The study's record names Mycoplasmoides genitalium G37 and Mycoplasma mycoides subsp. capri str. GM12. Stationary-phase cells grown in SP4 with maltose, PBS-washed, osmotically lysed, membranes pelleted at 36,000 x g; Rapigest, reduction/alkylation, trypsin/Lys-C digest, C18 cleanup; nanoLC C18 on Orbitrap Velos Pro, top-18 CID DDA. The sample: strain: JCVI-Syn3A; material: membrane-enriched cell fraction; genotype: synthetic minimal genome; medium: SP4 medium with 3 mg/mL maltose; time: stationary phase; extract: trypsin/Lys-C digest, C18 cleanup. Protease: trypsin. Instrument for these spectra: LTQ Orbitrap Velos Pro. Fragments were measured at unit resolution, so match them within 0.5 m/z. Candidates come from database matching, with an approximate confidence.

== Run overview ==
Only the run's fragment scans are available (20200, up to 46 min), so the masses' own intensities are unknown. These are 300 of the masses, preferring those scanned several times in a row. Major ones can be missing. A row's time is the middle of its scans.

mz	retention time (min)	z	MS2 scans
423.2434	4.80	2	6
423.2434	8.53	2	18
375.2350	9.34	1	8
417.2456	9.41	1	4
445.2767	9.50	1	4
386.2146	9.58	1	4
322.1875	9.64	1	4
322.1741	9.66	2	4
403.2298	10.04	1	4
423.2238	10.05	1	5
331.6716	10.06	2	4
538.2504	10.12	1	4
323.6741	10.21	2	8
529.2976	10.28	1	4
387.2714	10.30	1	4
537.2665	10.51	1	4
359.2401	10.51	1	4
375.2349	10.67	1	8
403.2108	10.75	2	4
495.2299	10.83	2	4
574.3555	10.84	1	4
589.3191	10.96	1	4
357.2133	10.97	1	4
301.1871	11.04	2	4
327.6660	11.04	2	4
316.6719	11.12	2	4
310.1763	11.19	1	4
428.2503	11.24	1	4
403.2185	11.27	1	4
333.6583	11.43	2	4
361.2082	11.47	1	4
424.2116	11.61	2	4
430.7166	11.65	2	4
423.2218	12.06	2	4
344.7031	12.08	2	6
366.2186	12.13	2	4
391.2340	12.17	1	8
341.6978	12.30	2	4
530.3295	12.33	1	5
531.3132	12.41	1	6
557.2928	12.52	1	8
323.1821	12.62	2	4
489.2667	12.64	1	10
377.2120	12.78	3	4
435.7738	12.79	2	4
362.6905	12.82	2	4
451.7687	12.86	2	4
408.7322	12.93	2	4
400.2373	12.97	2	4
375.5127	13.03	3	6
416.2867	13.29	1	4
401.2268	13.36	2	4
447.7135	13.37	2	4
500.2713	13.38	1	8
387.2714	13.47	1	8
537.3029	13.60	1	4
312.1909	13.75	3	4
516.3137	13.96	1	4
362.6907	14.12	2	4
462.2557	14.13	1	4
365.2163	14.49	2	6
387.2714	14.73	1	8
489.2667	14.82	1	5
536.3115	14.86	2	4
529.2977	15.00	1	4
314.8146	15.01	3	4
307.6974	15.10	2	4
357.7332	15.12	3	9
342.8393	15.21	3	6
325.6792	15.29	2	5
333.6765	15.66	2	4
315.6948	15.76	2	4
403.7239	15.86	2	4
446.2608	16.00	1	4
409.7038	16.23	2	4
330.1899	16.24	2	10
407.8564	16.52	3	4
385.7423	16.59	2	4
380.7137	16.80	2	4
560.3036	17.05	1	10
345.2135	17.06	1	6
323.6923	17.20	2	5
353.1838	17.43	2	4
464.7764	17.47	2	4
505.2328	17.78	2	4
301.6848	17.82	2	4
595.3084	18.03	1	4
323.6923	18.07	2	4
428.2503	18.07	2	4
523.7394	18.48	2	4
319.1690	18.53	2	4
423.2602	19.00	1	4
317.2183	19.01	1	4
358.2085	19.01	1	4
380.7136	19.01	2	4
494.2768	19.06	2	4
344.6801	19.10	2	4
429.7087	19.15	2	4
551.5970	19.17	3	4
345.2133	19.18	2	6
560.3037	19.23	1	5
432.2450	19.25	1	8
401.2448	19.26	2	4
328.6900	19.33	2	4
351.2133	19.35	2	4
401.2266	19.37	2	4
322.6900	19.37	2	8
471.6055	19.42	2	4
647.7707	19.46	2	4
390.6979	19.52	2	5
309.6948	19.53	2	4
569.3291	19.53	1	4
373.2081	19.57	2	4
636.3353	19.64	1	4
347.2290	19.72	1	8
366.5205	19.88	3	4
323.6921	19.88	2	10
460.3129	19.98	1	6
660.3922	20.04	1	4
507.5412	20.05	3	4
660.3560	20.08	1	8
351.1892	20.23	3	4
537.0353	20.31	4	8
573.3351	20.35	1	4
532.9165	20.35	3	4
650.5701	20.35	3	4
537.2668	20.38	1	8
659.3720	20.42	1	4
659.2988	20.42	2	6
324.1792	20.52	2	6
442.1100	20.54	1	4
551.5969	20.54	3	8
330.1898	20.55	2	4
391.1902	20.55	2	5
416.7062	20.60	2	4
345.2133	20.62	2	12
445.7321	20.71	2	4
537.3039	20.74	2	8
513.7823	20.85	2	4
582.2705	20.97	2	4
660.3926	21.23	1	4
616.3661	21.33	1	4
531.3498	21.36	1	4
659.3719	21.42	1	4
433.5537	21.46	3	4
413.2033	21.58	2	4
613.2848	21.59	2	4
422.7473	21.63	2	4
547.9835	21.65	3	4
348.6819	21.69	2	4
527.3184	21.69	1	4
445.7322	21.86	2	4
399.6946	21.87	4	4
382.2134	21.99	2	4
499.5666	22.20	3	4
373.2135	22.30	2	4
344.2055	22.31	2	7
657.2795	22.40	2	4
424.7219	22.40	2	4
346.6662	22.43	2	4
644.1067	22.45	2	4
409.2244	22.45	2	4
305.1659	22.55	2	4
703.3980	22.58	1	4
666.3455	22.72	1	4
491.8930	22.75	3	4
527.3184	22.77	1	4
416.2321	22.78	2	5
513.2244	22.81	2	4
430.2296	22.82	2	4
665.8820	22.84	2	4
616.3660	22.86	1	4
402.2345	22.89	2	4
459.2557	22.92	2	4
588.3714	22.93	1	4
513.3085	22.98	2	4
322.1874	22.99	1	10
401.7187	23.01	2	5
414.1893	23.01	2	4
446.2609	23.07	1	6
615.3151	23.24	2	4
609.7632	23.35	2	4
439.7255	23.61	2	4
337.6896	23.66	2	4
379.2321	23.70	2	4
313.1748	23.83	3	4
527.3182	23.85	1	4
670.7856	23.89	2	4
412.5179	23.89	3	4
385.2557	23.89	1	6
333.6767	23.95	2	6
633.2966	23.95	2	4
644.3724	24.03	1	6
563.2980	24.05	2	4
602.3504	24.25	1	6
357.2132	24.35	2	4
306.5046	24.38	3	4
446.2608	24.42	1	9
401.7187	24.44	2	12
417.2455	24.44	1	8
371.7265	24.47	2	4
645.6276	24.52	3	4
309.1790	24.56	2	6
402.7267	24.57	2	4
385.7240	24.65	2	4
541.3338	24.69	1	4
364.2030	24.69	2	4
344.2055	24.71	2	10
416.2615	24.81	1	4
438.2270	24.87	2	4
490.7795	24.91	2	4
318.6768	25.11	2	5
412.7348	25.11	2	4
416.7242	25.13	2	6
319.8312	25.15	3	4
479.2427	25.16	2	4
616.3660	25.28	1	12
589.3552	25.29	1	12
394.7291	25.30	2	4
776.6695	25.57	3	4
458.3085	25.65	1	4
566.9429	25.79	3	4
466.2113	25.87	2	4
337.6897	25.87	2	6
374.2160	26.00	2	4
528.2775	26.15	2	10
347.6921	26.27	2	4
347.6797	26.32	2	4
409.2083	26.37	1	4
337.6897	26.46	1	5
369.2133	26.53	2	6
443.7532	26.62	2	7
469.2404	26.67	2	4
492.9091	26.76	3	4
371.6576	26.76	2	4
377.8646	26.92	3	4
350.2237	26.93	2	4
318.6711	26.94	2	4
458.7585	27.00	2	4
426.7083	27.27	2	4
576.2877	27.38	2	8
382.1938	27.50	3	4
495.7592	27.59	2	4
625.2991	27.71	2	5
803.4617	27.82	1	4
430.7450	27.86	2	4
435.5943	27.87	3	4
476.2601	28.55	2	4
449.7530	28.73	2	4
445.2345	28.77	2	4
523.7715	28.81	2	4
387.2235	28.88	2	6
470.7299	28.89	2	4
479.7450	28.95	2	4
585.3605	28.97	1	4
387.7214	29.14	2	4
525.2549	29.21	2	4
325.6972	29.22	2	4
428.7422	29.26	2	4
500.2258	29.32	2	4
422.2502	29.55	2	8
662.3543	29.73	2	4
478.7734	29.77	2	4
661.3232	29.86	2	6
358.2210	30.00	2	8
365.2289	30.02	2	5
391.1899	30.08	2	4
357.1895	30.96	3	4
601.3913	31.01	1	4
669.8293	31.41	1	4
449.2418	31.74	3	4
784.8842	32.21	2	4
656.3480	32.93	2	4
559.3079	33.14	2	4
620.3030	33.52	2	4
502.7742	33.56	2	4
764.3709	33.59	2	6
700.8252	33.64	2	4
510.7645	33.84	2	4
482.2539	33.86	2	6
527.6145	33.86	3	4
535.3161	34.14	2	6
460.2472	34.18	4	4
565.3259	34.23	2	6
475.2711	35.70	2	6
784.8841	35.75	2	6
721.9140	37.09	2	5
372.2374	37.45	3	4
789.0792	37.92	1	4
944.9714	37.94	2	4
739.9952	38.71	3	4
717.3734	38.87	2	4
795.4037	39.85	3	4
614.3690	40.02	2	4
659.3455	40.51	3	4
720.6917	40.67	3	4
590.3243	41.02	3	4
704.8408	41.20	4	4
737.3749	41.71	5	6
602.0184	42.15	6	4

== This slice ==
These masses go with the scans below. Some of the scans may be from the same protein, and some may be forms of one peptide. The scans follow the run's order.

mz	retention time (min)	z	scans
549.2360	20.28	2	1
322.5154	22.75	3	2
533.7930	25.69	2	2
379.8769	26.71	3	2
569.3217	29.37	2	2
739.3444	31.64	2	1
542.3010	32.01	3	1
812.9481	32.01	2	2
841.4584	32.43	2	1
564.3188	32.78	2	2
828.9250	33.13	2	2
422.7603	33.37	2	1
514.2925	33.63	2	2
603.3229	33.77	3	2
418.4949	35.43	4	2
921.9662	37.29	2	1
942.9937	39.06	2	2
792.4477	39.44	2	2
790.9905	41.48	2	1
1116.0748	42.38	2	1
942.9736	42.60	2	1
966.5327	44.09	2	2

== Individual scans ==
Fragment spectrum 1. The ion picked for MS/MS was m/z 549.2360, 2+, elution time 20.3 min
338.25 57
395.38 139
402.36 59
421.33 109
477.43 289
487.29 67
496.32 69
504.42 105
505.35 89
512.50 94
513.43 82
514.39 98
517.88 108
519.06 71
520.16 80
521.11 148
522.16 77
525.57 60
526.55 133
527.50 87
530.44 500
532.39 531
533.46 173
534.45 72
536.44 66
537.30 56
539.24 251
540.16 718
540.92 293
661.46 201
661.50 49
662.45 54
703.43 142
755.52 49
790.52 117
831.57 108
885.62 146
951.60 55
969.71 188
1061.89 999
Identified fragments: 338.25 is y2 +YR | 395.38 is y3 +G | 532.39 is y4 +H | 661.46 is y5 +E | 790.52 is y6 +E | 477.43 is y7^2 +Y | 521.11 is y8^2 +S | 703.43 is b6 | 514.39 is y4-H2O | 540.16 is p-H2O^2 | 533.46 is y4 M+1
Assignment: GSYEEHGYR
Certainty: confident
Next best: nothing close
From: Pyruvate kinase (pyk, A0AAE2JT26, Mycoplasma mycoides)

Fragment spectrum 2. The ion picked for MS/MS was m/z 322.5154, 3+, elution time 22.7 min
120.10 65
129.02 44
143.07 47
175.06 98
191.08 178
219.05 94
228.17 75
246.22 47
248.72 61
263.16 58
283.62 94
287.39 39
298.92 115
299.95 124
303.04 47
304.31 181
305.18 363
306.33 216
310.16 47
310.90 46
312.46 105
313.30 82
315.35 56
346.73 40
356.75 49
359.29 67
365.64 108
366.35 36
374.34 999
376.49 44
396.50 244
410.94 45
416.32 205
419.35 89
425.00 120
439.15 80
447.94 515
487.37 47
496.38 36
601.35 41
Identified fragments: 246.22 is y2 +VK | 359.29 is y3 +I | 496.38 is y4 +H | 248.72 is y4^2 | 374.34 is y6^2 +NH | 447.94 is y7^2 +F | 298.92 is y7^3 | 219.05 is b2 +AF | 304.31 is b5^2 +NHH | 228.17 is y2-H2O | 191.08 is a2 | 305.18 is a3 | 120.10 is F immonium
Assignment: AFNHHIVK
Certainty: confident
Next best: nothing close
From: Pyruvate kinase (pyk, A0AAE2JT26, Mycoplasma mycoides)

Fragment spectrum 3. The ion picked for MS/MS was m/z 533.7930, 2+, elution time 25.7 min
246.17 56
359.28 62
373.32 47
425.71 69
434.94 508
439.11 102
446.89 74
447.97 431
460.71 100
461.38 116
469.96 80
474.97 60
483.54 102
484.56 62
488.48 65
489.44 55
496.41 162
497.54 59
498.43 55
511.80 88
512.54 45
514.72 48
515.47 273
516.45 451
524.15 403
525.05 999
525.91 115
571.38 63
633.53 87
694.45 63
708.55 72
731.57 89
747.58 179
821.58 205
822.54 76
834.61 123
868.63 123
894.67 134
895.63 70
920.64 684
Compared with scan 2, the neutral mass is about 101.05 Da heavier. The peaks in common include that scan's y3, y4 and y7^2.
Identified fragments: 359.28 is y3 +IVK | 496.41 is y4 +H | 633.53 is y5 +H | 747.58 is y6 +N | 894.67 is y7 +F | 447.97 is y7^2 | 483.54 is y8^2 +A | 571.38 is b5 | 708.55 is b6 +H | 821.58 is b7 +I | 920.64 is b8 +V | 525.05 is p-H2O^2 | 497.54 is y4 M+1 | 822.54 is b7 M+1 | 895.63 is y7 M+1
Assignment: TAFNHHIVK
Certainty: confident
Next best: nothing close
From: Pyruvate kinase (pyk, A0AAE2JT26, Mycoplasma mycoides)

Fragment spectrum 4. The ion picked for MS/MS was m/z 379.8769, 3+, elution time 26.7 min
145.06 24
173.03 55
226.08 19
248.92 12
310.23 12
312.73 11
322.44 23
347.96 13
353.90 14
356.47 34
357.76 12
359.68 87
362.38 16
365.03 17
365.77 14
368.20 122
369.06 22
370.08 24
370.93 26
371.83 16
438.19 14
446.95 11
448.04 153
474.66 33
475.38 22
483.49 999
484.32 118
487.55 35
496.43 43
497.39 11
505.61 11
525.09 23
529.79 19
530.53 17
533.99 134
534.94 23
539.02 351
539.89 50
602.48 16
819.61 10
Compared with scan 3, this peptide measures about 71.04 Da heavier. Shared peaks include scan 3's y3, y7^2 and y8^2.
Identified fragments: 359.68 is y3 +IVK | 448.04 is y7^2 | 483.49 is y8^2 +A | 533.99 is y9^2 +T | 356.47 is y9^3 | 173.03 is b2 +AT | 525.09 is y9-H2O^2 | 145.06 is a2
Assignment: ATAFNHHIVK
Certainty: fairly confident
Next best: nothing close
From: Pyruvate kinase (pyk, A0AAE2JT26, Mycoplasma mycoides)

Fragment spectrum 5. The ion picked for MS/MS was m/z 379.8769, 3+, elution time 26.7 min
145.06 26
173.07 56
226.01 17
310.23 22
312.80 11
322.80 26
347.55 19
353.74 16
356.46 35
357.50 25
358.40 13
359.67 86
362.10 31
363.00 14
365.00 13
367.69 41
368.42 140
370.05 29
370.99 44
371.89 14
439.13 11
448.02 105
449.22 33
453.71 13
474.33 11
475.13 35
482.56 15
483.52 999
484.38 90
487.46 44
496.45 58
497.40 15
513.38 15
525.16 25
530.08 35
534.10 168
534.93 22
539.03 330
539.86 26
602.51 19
Same precursor as scan 4 and at about the same time. The peaks in common include that scan's b2, y7^2, y8^2 and y9^2.
Identified fragments: 448.02 is y7^2 | 483.52 is y8^2 +A | 534.10 is y9^2 +T | 173.07 is b2 +AT
Assignment: ATAFNHHIVK
Certainty: leaning
Next best: nothing close
From: Pyruvate kinase (pyk, A0AAE2JT26, Mycoplasma mycoides), if the peptide is right

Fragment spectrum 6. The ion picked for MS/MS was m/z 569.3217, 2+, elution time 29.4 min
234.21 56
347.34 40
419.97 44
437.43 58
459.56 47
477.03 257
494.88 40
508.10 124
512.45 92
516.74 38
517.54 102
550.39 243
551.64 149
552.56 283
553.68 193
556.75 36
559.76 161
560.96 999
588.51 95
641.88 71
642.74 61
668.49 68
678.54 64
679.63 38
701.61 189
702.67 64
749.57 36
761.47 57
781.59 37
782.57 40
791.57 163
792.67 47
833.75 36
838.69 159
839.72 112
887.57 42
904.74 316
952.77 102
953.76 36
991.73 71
Identified fragments: 234.21 is y2 +SK | 347.34 is y3 +I | 588.51 is y5 +QI | 701.61 is y6 +I | 838.69 is y7 +H | 419.97 is y7^2 | 952.77 is y8 +N | 477.03 is y8^2 | 512.45 is y9^2 +A | 437.43 is b4 | 550.39 is b5 +I | 678.54 is b6 +Q | 791.57 is b7 +I | 904.74 is b8 +I | 991.73 is b9 +S | 887.57 is b8-NH3 | 702.67 is y6 M+1 | 792.67 is b7 M+1 | 953.76 is y8 M+1
Assignment: NANHIQIISK
Certainty: confident
Next best: nothing close
From: Pyruvate kinase (pyk, A0AAE2JT26, Mycoplasma mycoides)

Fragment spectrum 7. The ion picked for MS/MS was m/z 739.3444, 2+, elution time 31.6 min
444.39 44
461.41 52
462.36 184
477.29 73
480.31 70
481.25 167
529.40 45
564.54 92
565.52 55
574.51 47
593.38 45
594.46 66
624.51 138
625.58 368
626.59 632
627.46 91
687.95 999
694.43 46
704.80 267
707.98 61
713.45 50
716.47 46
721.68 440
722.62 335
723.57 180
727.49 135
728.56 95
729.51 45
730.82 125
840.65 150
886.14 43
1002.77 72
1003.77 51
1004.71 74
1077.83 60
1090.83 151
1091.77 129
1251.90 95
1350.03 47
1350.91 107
Identified fragments: 477.29 is y4 | 564.54 is y5 +S | 727.49 is y6 +Y | 840.65 is y7 +L | 1090.83 is y9 +SY | 730.82 is p-H2O^2 | 1091.77 is y9 M+1
Assignment: NSSVSYLYSSNEK
Certainty: fairly confident
Next best: nothing close
From: Membrane protein (TS59_0639, A0AAE2EHA5, Mycoplasma mycoides)

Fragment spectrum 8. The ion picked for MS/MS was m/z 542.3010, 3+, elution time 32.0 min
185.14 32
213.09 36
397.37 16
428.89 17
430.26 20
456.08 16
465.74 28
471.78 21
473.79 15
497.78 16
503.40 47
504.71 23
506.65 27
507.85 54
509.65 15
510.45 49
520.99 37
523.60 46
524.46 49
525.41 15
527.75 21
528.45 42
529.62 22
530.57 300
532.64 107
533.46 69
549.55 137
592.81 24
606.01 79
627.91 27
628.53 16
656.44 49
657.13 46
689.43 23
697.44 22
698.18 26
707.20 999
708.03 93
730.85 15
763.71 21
Identified fragments: 520.99 is y10^2 | 549.55 is y11^2 +G | 606.01 is y12^2 +I | 656.44 is y13^2 +T | 707.20 is y14^2 +T | 763.71 is y15^2 +I | 213.09 is b2 +VI | 528.45 is b5 +TTI | 185.14 is a2
Assignment: VITTIGPSTHSAEAIK
Certainty: confident
Next best: nothing close
From: Pyruvate kinase (pyk, A0AAE2JT26, Mycoplasma mycoides)

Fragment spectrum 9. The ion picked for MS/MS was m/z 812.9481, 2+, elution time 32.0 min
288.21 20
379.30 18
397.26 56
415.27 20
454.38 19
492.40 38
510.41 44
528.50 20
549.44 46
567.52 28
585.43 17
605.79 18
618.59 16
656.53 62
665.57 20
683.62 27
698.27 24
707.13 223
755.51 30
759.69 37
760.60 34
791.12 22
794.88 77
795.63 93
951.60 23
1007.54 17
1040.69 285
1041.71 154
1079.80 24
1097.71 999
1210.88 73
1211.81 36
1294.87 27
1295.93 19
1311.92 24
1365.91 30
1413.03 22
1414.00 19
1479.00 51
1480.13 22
Same neutral mass as scan 8, in a different charge state and at about the same time. Recurring here: scan 8's b5, y11^2, y13^2 and y14^2.
Identified fragments: 618.59 is y6 | 755.51 is y7 +H | 1040.69 is y10 +PST | 1097.71 is y11 +G | 549.44 is y11^2 | 1210.88 is y12 +I | 1311.92 is y13 +T | 656.53 is y13^2 | 1413.03 is y14 +T | 707.13 is y14^2 | 528.50 is b5 | 1365.91 is b14 | 683.62 is b14^2 | 1479.00 is b15 +I | 1079.80 is y11-H2O | 510.41 is b5-H2O | 567.52 is b6-H2O | 665.57 is b7-NH3 | 1041.71 is y10 M+1 | 1211.81 is y12 M+1 | 1414.00 is y14 M+1 | 1480.13 is b15 M+1
Assignment: VITTIGPSTHSAEAIK
Certainty: confident
Next best: nothing close
From: Pyruvate kinase (pyk, A0AAE2JT26, Mycoplasma mycoides)

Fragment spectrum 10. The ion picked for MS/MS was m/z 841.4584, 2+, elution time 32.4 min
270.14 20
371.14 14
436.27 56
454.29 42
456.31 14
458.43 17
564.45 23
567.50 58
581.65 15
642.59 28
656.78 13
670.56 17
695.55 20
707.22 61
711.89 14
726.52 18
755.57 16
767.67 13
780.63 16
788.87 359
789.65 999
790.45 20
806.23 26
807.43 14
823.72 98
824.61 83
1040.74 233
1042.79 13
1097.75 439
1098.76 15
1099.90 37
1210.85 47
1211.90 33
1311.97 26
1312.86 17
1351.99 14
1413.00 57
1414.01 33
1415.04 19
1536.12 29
Against scan 9, this peptide measures about 57.02 Da heavier. The peaks in common include scan 9's y7, y10, y11, y12, y13, y14 and y14^2. Shifted by that mass: scan 9's b15 to 1536.12.
Identified fragments: 755.57 is y7 | 1040.74 is y10 +PST | 1097.75 is y11 +G | 1210.85 is y12 +I | 1311.97 is y13 +T | 1413.00 is y14 +T | 707.22 is y14^2 | 642.59 is b6 | 1536.12 is b15 | 567.50 is b5-H2O | 1098.76 is y11 M+1 | 1211.90 is y12 M+1 | 1312.86 is y13 M+1 | 1414.01 is y14 M+1
Assignment: [+57.0215]-VITTIGPSTHSAEAIK
Certainty: leaning
Next best: nothing close
From: Pyruvate kinase (pyk, A0AAE2JT26, Mycoplasma mycoides), if the peptide is right

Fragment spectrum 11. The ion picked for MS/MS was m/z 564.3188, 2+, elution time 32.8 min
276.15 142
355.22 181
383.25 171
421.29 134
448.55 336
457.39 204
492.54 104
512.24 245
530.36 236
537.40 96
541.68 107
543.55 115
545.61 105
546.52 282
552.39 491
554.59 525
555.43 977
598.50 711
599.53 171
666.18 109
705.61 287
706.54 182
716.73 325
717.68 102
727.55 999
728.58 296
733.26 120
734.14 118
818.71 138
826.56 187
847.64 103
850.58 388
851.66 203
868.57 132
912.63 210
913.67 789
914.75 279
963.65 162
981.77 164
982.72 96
Identified fragments: 598.50 is y5 | 727.55 is y6 +E | 826.56 is y7 +V | 913.67 is y8 +S | 457.39 is y8^2 | 530.36 is b5 | 868.57 is b8 +PQI | 981.77 is b9 +I | 448.55 is y8-H2O^2 | 383.25 is b4-H2O | 512.24 is b5-H2O | 850.58 is b8-H2O | 963.65 is b9-H2O | 555.43 is p-H2O^2 | 599.53 is y5 M+1 | 728.58 is y6 M+1 | 851.66 is b8-H2O M+1 | 914.75 is y8 M+1 | 982.72 is b9 M+1
Assignment: VDSVEPQIIK
Certainty: confident
Next best: nothing close
From: Pyruvate kinase (pyk, A0AAE2JT26, Mycoplasma mycoides)

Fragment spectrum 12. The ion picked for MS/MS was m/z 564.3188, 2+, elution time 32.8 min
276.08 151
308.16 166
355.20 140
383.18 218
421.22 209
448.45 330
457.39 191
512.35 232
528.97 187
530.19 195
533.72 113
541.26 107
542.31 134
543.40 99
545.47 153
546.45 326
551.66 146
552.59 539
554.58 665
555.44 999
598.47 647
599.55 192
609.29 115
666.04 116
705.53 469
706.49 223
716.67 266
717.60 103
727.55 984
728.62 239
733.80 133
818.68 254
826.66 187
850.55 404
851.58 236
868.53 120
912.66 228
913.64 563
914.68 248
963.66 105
Same precursor as scan 11 and at about the same time. Recurring here: scan 11's b5, b8, y5, y6, y7, y8 and y8^2.
Identified fragments: 598.47 is y5 | 727.55 is y6 +E | 826.66 is y7 +V | 913.64 is y8 +S | 457.39 is y8^2 | 530.19 is b5 | 868.53 is b8 +PQI | 383.18 is b4-H2O | 512.35 is b5-H2O | 609.29 is b6-H2O | 850.55 is b8-H2O | 963.66 is b9-H2O | 555.44 is p-H2O^2 | 599.55 is y5 M+1 | 728.62 is y6 M+1 | 851.58 is b8-H2O M+1 | 914.68 is y8 M+1
Assignment: VDSVEPQIIK
Certainty: confident
Next best: nothing close
From: Pyruvate kinase (pyk, A0AAE2JT26, Mycoplasma mycoides)

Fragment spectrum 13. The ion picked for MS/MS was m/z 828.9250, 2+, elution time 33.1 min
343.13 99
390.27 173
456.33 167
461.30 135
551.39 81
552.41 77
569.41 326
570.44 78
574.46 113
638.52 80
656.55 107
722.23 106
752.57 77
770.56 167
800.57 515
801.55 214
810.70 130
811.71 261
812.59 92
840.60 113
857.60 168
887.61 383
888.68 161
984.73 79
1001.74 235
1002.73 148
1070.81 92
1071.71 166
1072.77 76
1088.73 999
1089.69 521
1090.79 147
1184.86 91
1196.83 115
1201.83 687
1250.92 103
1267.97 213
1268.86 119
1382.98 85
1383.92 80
Identified fragments: 390.27 is y3 +DQK | 461.30 is y4 +A | 574.46 is y5 +L | 800.57 is y7 +PE | 887.61 is y8 +S | 1001.74 is y9 +N | 1088.73 is y10 +S | 1201.83 is y11 +I | 722.23 is y13^2 +QI | 343.13 is b3 +VDQ | 456.33 is b4 +I | 569.41 is b5 +I | 656.55 is b6 +S | 770.56 is b7 +N | 857.60 is b8 +S | 1196.83 is b11 +PEL | 1267.97 is b12 +A | 1382.98 is b13 +D | 984.73 is y9-NH3 | 1071.71 is y10-NH3 | 551.39 is b5-H2O | 638.52 is b6-H2O | 752.57 is b7-H2O | 840.60 is b8-NH3 | 1250.92 is b12-NH3 | 570.44 is b5 M+1 | 801.55 is y7 M+1 | 888.68 is y8 M+1 | 1002.73 is y9 M+1 | 1072.77 is y10-NH3 M+1 | 1089.69 is y10 M+1 | 1268.86 is b12 M+1 | 1383.92 is b13 M+1
Assignment: VDQIISNSPELADQK
Certainty: confident
Next best: nothing close
From: Aspartyl/glutamyl-tRNA(Asn/Gln) amidotransferase subunit B (gatB, P61345, Mycoplasma mycoides)

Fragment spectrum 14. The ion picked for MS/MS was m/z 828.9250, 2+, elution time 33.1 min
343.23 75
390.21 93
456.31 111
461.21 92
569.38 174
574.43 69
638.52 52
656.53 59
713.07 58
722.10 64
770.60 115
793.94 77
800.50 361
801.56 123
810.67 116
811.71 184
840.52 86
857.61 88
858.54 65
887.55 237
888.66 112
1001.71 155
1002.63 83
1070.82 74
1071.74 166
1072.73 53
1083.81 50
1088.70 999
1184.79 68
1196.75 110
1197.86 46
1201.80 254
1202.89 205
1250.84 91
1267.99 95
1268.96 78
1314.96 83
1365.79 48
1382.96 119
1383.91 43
Same precursor as scan 13 and at about the same time. Shared peaks include scan 13's y4, y5, y7, y8, y9, y10, y11 and y13^2.
Identified fragments: 390.21 is y3 +DQK | 461.21 is y4 +A | 574.43 is y5 +L | 800.50 is y7 +PE | 887.55 is y8 +S | 1001.71 is y9 +N | 1088.70 is y10 +S | 1201.80 is y11 +I | 1314.96 is y12 +I | 722.10 is y13^2 +Q | 343.23 is b3 +VDQ | 456.31 is b4 +I | 569.38 is b5 +I | 656.53 is b6 +S | 770.60 is b7 +N | 857.61 is b8 +S | 1083.81 is b10 +PE | 1196.75 is b11 +L | 1267.99 is b12 +A | 1382.96 is b13 +D | 1070.82 is y10-H2O | 1071.74 is y10-NH3 | 1184.79 is y11-NH3 | 713.07 is y13-H2O^2 | 638.52 is b6-H2O | 840.52 is b8-NH3 | 1250.84 is b12-NH3 | 1365.79 is b13-NH3 | 801.56 is y7 M+1 | 888.66 is y8 M+1 | 1002.63 is y9 M+1 | 1072.73 is y10-NH3 M+1 | 1197.86 is b11 M+1 | 1202.89 is y11 M+1 | 1268.96 is b12 M+1 | 1383.91 is b13 M+1
Assignment: VDQIISNSPELADQK
Certainty: confident
Next best: nothing close
From: Aspartyl/glutamyl-tRNA(Asn/Gln) amidotransferase subunit B (gatB, P61345, Mycoplasma mycoides)

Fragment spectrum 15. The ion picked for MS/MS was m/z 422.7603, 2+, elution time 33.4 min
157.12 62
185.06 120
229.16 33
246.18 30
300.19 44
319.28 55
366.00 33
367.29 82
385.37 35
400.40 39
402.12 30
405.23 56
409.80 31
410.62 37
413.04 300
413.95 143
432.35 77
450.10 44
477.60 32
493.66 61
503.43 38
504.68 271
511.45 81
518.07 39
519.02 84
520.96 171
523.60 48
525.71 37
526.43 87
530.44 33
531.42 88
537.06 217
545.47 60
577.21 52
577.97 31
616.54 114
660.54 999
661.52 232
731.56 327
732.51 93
Identified fragments: 319.28 is y3 +ATK | 432.35 is y4 +L | 545.47 is y5 +L | 660.54 is y6 +D | 731.56 is y7 +A | 300.19 is b3 +IAD | 526.43 is b5 +LL | 157.12 is a2 | 385.37 is a4 | 661.52 is y6 M+1 | 732.51 is y7 M+1
Assignment: IADLLATK
Certainty: confident
Next best: nothing close
From: Pyruvate kinase (pyk, A0AAE2JT26, Mycoplasma mycoides)

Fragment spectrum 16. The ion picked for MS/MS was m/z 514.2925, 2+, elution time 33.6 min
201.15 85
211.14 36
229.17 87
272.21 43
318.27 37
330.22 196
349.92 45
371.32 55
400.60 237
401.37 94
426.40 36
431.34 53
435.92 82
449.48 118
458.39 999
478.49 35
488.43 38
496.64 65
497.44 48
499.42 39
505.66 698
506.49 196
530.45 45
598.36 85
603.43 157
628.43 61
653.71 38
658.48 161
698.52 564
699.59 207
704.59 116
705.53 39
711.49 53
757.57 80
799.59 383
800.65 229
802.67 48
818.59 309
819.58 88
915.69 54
Identified fragments: 488.43 is y4 | 698.52 is y6 +PL | 349.92 is y6^2 | 799.59 is y7 +T | 400.60 is y7^2 | 229.17 is b2 +DI | 330.22 is b3 +T | 211.14 is b2-H2O | 201.15 is a2 | 505.66 is p-H2O^2 | 699.59 is y6 M+1 | 800.65 is y7 M+1
Assignment: DITPLLNNK
Certainty: tentative
Next best: nothing close
From: Adenine phosphoribosyltransferase (apt, Q6MTD4, Mycoplasma mycoides), if the peptide is right

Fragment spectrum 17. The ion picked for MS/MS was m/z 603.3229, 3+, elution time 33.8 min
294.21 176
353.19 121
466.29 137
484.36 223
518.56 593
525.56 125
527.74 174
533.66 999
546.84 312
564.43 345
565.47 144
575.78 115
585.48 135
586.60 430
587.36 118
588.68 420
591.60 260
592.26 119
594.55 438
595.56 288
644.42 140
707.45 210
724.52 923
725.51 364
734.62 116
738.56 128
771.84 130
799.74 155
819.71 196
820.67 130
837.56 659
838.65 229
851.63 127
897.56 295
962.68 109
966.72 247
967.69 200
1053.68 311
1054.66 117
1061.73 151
Identified fragments: no ion series assigned
Assignment: no reliable match

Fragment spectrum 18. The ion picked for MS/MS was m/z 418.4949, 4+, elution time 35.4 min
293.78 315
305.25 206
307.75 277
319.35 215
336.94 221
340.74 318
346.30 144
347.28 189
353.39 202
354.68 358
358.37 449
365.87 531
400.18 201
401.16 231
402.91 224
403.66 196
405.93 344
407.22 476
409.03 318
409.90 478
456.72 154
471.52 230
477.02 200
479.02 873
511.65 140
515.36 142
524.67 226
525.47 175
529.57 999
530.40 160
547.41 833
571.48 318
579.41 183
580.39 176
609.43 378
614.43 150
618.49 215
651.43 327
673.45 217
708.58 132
Identified fragments: 673.45 is y6 | 365.87 is y7^2 +G | 479.02 is y9^2 +IL | 529.57 is y10^2 +T | 401.16 is b3 +FRP | 515.36 is b4 +N | 614.43 is b5 +V | 307.75 is b5^2 | 358.37 is b6^2 +T | 471.52 is b8^2 +IL
Assignment: FRPNVTILGVSPDKK
Certainty: fairly confident
Next best: nothing close
From: Pyruvate kinase (pyk, A0AAE2JT26, Mycoplasma mycoides)

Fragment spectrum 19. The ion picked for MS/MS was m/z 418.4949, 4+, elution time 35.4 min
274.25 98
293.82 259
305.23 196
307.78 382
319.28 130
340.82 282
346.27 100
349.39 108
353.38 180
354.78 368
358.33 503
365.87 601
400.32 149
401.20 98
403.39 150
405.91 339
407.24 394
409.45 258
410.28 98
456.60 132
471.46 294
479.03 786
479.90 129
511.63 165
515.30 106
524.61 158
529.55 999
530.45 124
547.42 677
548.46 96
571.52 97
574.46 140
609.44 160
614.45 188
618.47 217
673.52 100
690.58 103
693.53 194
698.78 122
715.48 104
The same precursor as scan 18 and at about the same time. Shared peaks include that scan's b5, b5^2, b6^2, b8^2, y6, y7^2, y9^2 and y10^2.
Identified fragments: 574.46 is y5 | 673.52 is y6 +V | 365.87 is y7^2 +G | 479.03 is y9^2 +IL | 529.55 is y10^2 +T | 515.30 is b4 | 614.45 is b5 +V | 307.78 is b5^2 | 715.48 is b6 +T | 358.33 is b6^2 | 471.46 is b8^2 +IL | 405.91 is b7-H2O^2
Assignment: FRPNVTILGVSPDKK
Certainty: confident
Next best: nothing close
From: Pyruvate kinase (pyk, A0AAE2JT26, Mycoplasma mycoides)

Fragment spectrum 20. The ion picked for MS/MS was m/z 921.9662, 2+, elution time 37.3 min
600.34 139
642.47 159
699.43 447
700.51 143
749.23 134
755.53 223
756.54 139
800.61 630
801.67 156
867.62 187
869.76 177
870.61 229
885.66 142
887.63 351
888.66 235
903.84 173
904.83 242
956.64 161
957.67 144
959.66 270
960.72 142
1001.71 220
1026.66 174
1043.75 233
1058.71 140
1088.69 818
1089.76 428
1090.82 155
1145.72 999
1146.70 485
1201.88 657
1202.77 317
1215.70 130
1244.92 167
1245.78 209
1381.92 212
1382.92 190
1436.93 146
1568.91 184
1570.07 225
Relative to scan 13, the neutral mass is about 186.08 Da heavier. Shared peaks include scan 13's y7, y8, y9, y10 and y11. Shifted by that mass: scan 13's b4 to 642.47 (b5 here), b5 to 755.53 (b6 here), b7 to 956.64 (b8 here), b8 to 1043.75 (b9 here), b13 to 1568.91 (b14 here).
Identified fragments: 800.61 is y7 | 887.63 is y8 +S | 1001.71 is y9 +N | 1088.69 is y10 +S | 1201.88 is y11 +I | 642.47 is b5 | 755.53 is b6 +I | 956.64 is b8 +SN | 1043.75 is b9 +S | 1568.91 is b14 | 870.61 is y8-NH3 | 1026.66 is b9-NH3 | 1436.93 is b13-NH3 | 756.54 is b6 M+1 | 801.67 is y7 M+1 | 888.66 is y8 M+1 | 1089.76 is y10 M+1 | 1202.77 is y11 M+1
Assignment: WVDQIISNSPELADQK
Certainty: fairly confident
Next best: nothing close
From: Aspartyl/glutamyl-tRNA(Asn/Gln) amidotransferase subunit B (gatB, P61345, Mycoplasma mycoides)

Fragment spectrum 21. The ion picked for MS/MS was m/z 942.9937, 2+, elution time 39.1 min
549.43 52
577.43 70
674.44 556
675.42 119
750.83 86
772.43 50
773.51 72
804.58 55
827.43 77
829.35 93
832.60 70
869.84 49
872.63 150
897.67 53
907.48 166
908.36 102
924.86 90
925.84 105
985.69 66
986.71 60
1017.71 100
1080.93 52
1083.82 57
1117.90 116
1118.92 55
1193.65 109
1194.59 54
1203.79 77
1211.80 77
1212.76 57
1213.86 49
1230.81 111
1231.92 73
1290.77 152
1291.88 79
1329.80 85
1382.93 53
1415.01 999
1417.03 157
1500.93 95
Identified fragments: 832.60 is y7 | 1230.81 is y10 +FNH | 1329.80 is y11 +V | 1382.93 is b12 | 1231.92 is y10 M+1
Assignment: NTNLLVFNHTIDNELK
Certainty: fairly confident
Next best: nothing close
From: Membrane protein (TS59_0639, A0AAE2EHA5, Mycoplasma mycoides)

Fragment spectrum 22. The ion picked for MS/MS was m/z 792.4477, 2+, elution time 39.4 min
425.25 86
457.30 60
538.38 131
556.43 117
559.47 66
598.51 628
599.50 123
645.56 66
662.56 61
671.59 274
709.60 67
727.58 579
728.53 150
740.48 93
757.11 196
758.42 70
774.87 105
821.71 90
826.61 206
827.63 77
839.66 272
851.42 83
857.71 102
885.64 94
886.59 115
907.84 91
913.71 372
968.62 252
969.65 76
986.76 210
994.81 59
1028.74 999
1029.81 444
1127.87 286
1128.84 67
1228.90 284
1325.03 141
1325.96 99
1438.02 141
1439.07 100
Against scan 11, the neutral mass is about 456.26 Da heavier. Shared peaks include scan 11's y5, y6, y7 and y8. Shifted by that mass: that scan's b5 to 986.76 (b9 here), b9 to 1438.02 (b13 here).
Identified fragments: 598.51 is y5 | 727.58 is y6 +E | 826.61 is y7 +V | 913.71 is y8 +S | 1028.74 is y9 +D | 1127.87 is y10 +V | 1228.90 is y11 +T | 556.43 is b5 | 671.59 is b6 +D | 758.42 is b7 +S | 857.71 is b8 +V | 986.76 is b9 +E | 1438.02 is b13 | 709.60 is y6-H2O | 662.56 is y12-H2O^2 | 839.66 is b8-H2O | 968.62 is b9-H2O | 1325.03 is b12 or y12-NH3 | 599.50 is y5 M+1 | 728.53 is y6 M+1 | 827.63 is y7 M+1 | 969.65 is b9-H2O M+1 | 1029.81 is y9 M+1 | 1128.84 is y10 M+1 | 1439.07 is b13 M+1
Assignment: LELTVDSVEPQIIK
Certainty: confident
Next best: nothing close
From: Pyruvate kinase (pyk, A0AAE2JT26, Mycoplasma mycoides)

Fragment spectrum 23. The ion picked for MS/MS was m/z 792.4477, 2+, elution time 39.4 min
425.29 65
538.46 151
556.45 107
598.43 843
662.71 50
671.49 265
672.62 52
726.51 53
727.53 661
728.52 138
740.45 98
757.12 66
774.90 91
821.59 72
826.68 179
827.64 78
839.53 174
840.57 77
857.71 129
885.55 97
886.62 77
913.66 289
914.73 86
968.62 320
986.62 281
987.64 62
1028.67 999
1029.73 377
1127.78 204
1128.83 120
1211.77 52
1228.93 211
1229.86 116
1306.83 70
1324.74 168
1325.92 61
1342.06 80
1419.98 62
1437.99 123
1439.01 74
The same precursor as scan 22 and at about the same time. Shared peaks include scan 22's b13, y5, y6, y7, y8, y9, y10 and y11.
Identified fragments: 598.43 is y5 | 727.53 is y6 +E | 826.68 is y7 +V | 913.66 is y8 +S | 1028.67 is y9 +D | 1127.78 is y10 +V | 1228.93 is y11 +T | 1342.06 is y12 +L | 556.45 is b5 | 671.49 is b6 +D | 857.71 is b8 +SV | 986.62 is b9 +E | 1324.74 is b12 +PQI | 1437.99 is b13 +I | 662.71 is y12-H2O^2 | 538.46 is b5-H2O | 740.45 is b7-H2O | 839.53 is b8-H2O | 968.62 is b9-H2O | 1306.83 is b12-H2O | 1419.98 is b13-H2O | 672.62 is b6 M+1 | 728.52 is y6 M+1 | 827.64 is y7 M+1 | 914.73 is y8 M+1 | 987.64 is b9 M+1 | 1029.73 is y9 M+1 | 1128.83 is y10 M+1 | 1229.86 is y11 M+1 | 1325.92 is b12 M+1 | 1439.01 is b13 M+1
Assignment: LELTVDSVEPQIIK
Certainty: confident
Next best: nothing close
From: Pyruvate kinase (pyk, A0AAE2JT26, Mycoplasma mycoides)

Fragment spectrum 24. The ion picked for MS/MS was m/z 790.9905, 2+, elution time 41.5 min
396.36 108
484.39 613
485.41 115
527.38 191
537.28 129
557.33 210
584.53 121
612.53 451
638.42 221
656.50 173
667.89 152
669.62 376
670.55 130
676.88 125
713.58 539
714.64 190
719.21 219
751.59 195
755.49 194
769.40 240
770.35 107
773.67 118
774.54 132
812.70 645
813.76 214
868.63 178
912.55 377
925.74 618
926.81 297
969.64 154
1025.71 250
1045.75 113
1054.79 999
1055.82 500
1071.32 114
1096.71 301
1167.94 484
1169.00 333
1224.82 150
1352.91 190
Identified fragments: 484.39 is y4 | 612.53 is y5 +K | 713.58 is y6 +T | 812.70 is y7 +V | 925.74 is y8 +I | 1054.79 is y9 +E | 1167.94 is y10 +I | 584.53 is y10^2 | 669.62 is y12^2 +GL | 719.21 is y13^2 +V | 527.38 is b6 | 656.50 is b7 +E | 769.40 is b8 +I | 868.63 is b9 +V | 969.64 is b10 +T | 396.36 is b5-H2O | 638.42 is b7-H2O | 751.59 is b8-H2O | 485.41 is y4 M+1 | 714.64 is y6 M+1 | 770.35 is b8 M+1 | 813.76 is y7 M+1 | 926.81 is y8 M+1 | 1055.82 is y9 M+1 | 1169.00 is y10 M+1
Assignment: SGVGLIEIVTKPVLR
Certainty: confident
Next best: nothing close
From: Aspartyl/glutamyl-tRNA(Asn/Gln) amidotransferase subunit B (gatB, P61345, Mycoplasma mycoides)

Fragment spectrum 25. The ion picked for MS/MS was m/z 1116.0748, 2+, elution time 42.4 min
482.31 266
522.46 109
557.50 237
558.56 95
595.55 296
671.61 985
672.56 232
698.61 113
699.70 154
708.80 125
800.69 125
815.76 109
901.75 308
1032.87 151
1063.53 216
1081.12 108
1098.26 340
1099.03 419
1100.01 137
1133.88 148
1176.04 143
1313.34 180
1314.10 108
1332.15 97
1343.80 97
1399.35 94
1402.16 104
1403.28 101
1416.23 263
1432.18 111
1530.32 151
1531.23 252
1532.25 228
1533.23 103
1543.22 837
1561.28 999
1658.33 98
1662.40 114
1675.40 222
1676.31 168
Identified fragments: 557.50 is y5 | 671.61 is y6 +N | 800.69 is y7 +E | 901.75 is y8 +T | 1032.87 is y9 +M | 1133.88 is y10 +T | 1099.03 is b10 | 1432.18 is b13 +TMT | 1561.28 is b14 +E | 708.80 is b7-NH3 | 1543.22 is b14-H2O | 558.56 is y5 M+1 | 672.56 is y6 M+1 | 1100.01 is b10 M+1
Assignment: IVIVATQMLETMTENPSPTR
Certainty: fairly confident
Next best: nothing close
From: Pyruvate kinase (pyk, A0AAE2JT26, Mycoplasma mycoides)

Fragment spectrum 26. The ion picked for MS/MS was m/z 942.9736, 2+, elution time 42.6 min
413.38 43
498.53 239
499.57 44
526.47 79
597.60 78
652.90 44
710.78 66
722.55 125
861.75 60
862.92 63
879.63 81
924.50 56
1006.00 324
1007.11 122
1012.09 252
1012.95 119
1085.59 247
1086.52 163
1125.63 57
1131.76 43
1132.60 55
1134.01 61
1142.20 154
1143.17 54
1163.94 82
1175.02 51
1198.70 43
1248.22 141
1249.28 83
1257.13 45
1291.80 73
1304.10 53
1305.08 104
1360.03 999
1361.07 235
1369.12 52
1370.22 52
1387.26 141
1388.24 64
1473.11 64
Identified fragments: 722.55 is y5 | 1360.03 is y10 | 1473.11 is y11 +I | 413.38 is b4 | 526.47 is b5 +I | 1163.94 is b10 | 498.53 is a5 | 1361.07 is y10 M+1
Assignment: LGLEIPYYDVPYWEK
Certainty: doubtful
Next best: nothing close
From: Pyruvate kinase (pyk, A0AAE2JT26, Mycoplasma mycoides), if the peptide is right

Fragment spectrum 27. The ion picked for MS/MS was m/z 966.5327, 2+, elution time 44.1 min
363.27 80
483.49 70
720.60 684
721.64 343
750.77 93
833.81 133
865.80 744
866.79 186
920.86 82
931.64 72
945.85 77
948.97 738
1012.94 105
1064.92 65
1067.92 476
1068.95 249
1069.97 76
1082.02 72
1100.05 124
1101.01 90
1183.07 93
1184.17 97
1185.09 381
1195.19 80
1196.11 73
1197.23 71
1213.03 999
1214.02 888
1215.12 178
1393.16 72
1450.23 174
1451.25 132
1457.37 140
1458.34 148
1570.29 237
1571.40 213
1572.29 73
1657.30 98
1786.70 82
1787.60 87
Identified fragments: 720.60 is y6 | 833.81 is y7 +L | 920.86 is y8 +S | 1067.92 is y9 +F | 1183.07 is y10 +D | 1450.23 is y13 +PGI | 483.49 is b4 | 750.77 is b7 +PGI | 865.80 is b8 +D | 1012.94 is b9 +F | 1100.05 is b10 +S | 1213.03 is b11 +L | 1570.29 is b14 +PFL | 1657.30 is b15 +S | 1082.02 is b10-H2O | 721.64 is y6 M+1 | 866.79 is b8 M+1 | 1068.95 is y9 M+1 | 1101.01 is b10 M+1 | 1214.02 is b11 M+1 | 1451.25 is y13 M+1 | 1571.40 is b14 M+1
Assignment: RVNLPGIDFSLPFLSEK
Certainty: confident
Next best: nothing close
From: Pyruvate kinase (pyk, A0AAE2JT26, Mycoplasma mycoides)

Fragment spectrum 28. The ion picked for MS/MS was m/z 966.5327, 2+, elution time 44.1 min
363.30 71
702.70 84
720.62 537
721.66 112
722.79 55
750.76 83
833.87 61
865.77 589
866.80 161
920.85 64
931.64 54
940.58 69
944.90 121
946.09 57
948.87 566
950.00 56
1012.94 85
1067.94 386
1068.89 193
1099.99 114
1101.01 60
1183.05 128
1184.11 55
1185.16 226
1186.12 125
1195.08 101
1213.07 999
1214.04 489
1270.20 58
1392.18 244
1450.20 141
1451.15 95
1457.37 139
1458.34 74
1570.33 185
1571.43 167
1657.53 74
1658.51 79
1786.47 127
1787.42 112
The same precursor as scan 27 and at about the same time. The peaks in common include scan 27's b11, b14, y6, y7, y8, y9, y10 and y13.
Identified fragments: 363.30 is y3 +SEK | 720.62 is y6 +PFL | 833.87 is y7 +L | 920.85 is y8 +S | 1067.94 is y9 +F | 1183.05 is y10 +D | 1450.20 is y13 +PGI | 750.76 is b7 | 865.77 is b8 +D | 1012.94 is b9 +F | 1099.99 is b10 +S | 1213.07 is b11 +L | 1570.33 is b14 +PFL | 702.70 is y6-H2O | 1195.08 is b11-H2O | 721.66 is y6 M+1 | 866.80 is b8 M+1 | 1068.89 is y9 M+1 | 1101.01 is b10 M+1 | 1184.11 is y10 M+1 | 1214.04 is b11 M+1 | 1451.15 is y13 M+1 | 1571.43 is b14 M+1
Assignment: RVNLPGIDFSLPFLSEK
Certainty: fairly confident
Next best: nothing close
From: Pyruvate kinase (pyk, A0AAE2JT26, Mycoplasma mycoides)

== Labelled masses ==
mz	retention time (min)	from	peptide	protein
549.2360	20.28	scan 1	GSYEEHGYR	pyk
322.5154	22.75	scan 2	AFNHHIVK	pyk
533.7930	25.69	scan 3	TAFNHHIVK	pyk
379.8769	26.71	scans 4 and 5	ATAFNHHIVK	pyk
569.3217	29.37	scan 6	NANHIQIISK	pyk
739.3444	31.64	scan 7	NSSVSYLYSSNEK	Membrane protein (A0AAE2EHA5)
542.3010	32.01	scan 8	VITTIGPSTHSAEAIK	pyk
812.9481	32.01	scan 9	VITTIGPSTHSAEAIK	pyk
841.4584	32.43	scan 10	[+57.0215]-VITTIGPSTHSAEAIK (uncertain)	pyk, if the peptide is right
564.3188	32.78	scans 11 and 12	VDSVEPQIIK	pyk
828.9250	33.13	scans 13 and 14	VDQIISNSPELADQK	gatB
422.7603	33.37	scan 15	IADLLATK	pyk
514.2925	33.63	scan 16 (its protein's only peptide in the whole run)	DITPLLNNK (only a guess)	apt, if the peptide is right (rests on one peptide)
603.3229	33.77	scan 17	unknown	-
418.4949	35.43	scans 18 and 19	FRPNVTILGVSPDKK	pyk
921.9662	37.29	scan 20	WVDQIISNSPELADQK	gatB
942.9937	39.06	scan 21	NTNLLVFNHTIDNELK	Membrane protein (A0AAE2EHA5)
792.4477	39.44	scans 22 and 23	LELTVDSVEPQIIK	pyk
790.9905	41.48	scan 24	SGVGLIEIVTKPVLR	gatB
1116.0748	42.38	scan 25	IVIVATQMLETMTENPSPTR	pyk
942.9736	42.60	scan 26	LGLEIPYYDVPYWEK (only a guess)	pyk, if the peptide is right
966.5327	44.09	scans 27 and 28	RVNLPGIDFSLPFLSEK	pyk

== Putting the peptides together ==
- Scans 1, 2, 3, 4, 6, 8, 9, 11, 12, 15, 18, 19, 22, 23, 25, 27 and 28: 12 peptides of Pyruvate kinase (pyk, A0AAE2JT26, Mycoplasma mycoides). These scans cover residues 15-30, 47-55, 141-164, 168-184, 222-231, 284-303, 374-381 and 406-420 of its 478 residues. Scans 5, 10 and 26 may belong here too.
- Scans 7 and 21: 2 peptides of Membrane protein (TS59_0639, A0AAE2EHA5, Mycoplasma mycoides). These scans cover residues 30-42 and 114-129 of its 433 residues.
- Scans 13, 14, 20 and 24: 3 peptides of Aspartyl/glutamyl-tRNA(Asn/Gln) amidotransferase subunit B (gatB, P61345, Mycoplasma mycoides). These scans cover residues 146-160 and 286-301 of its 479 residues.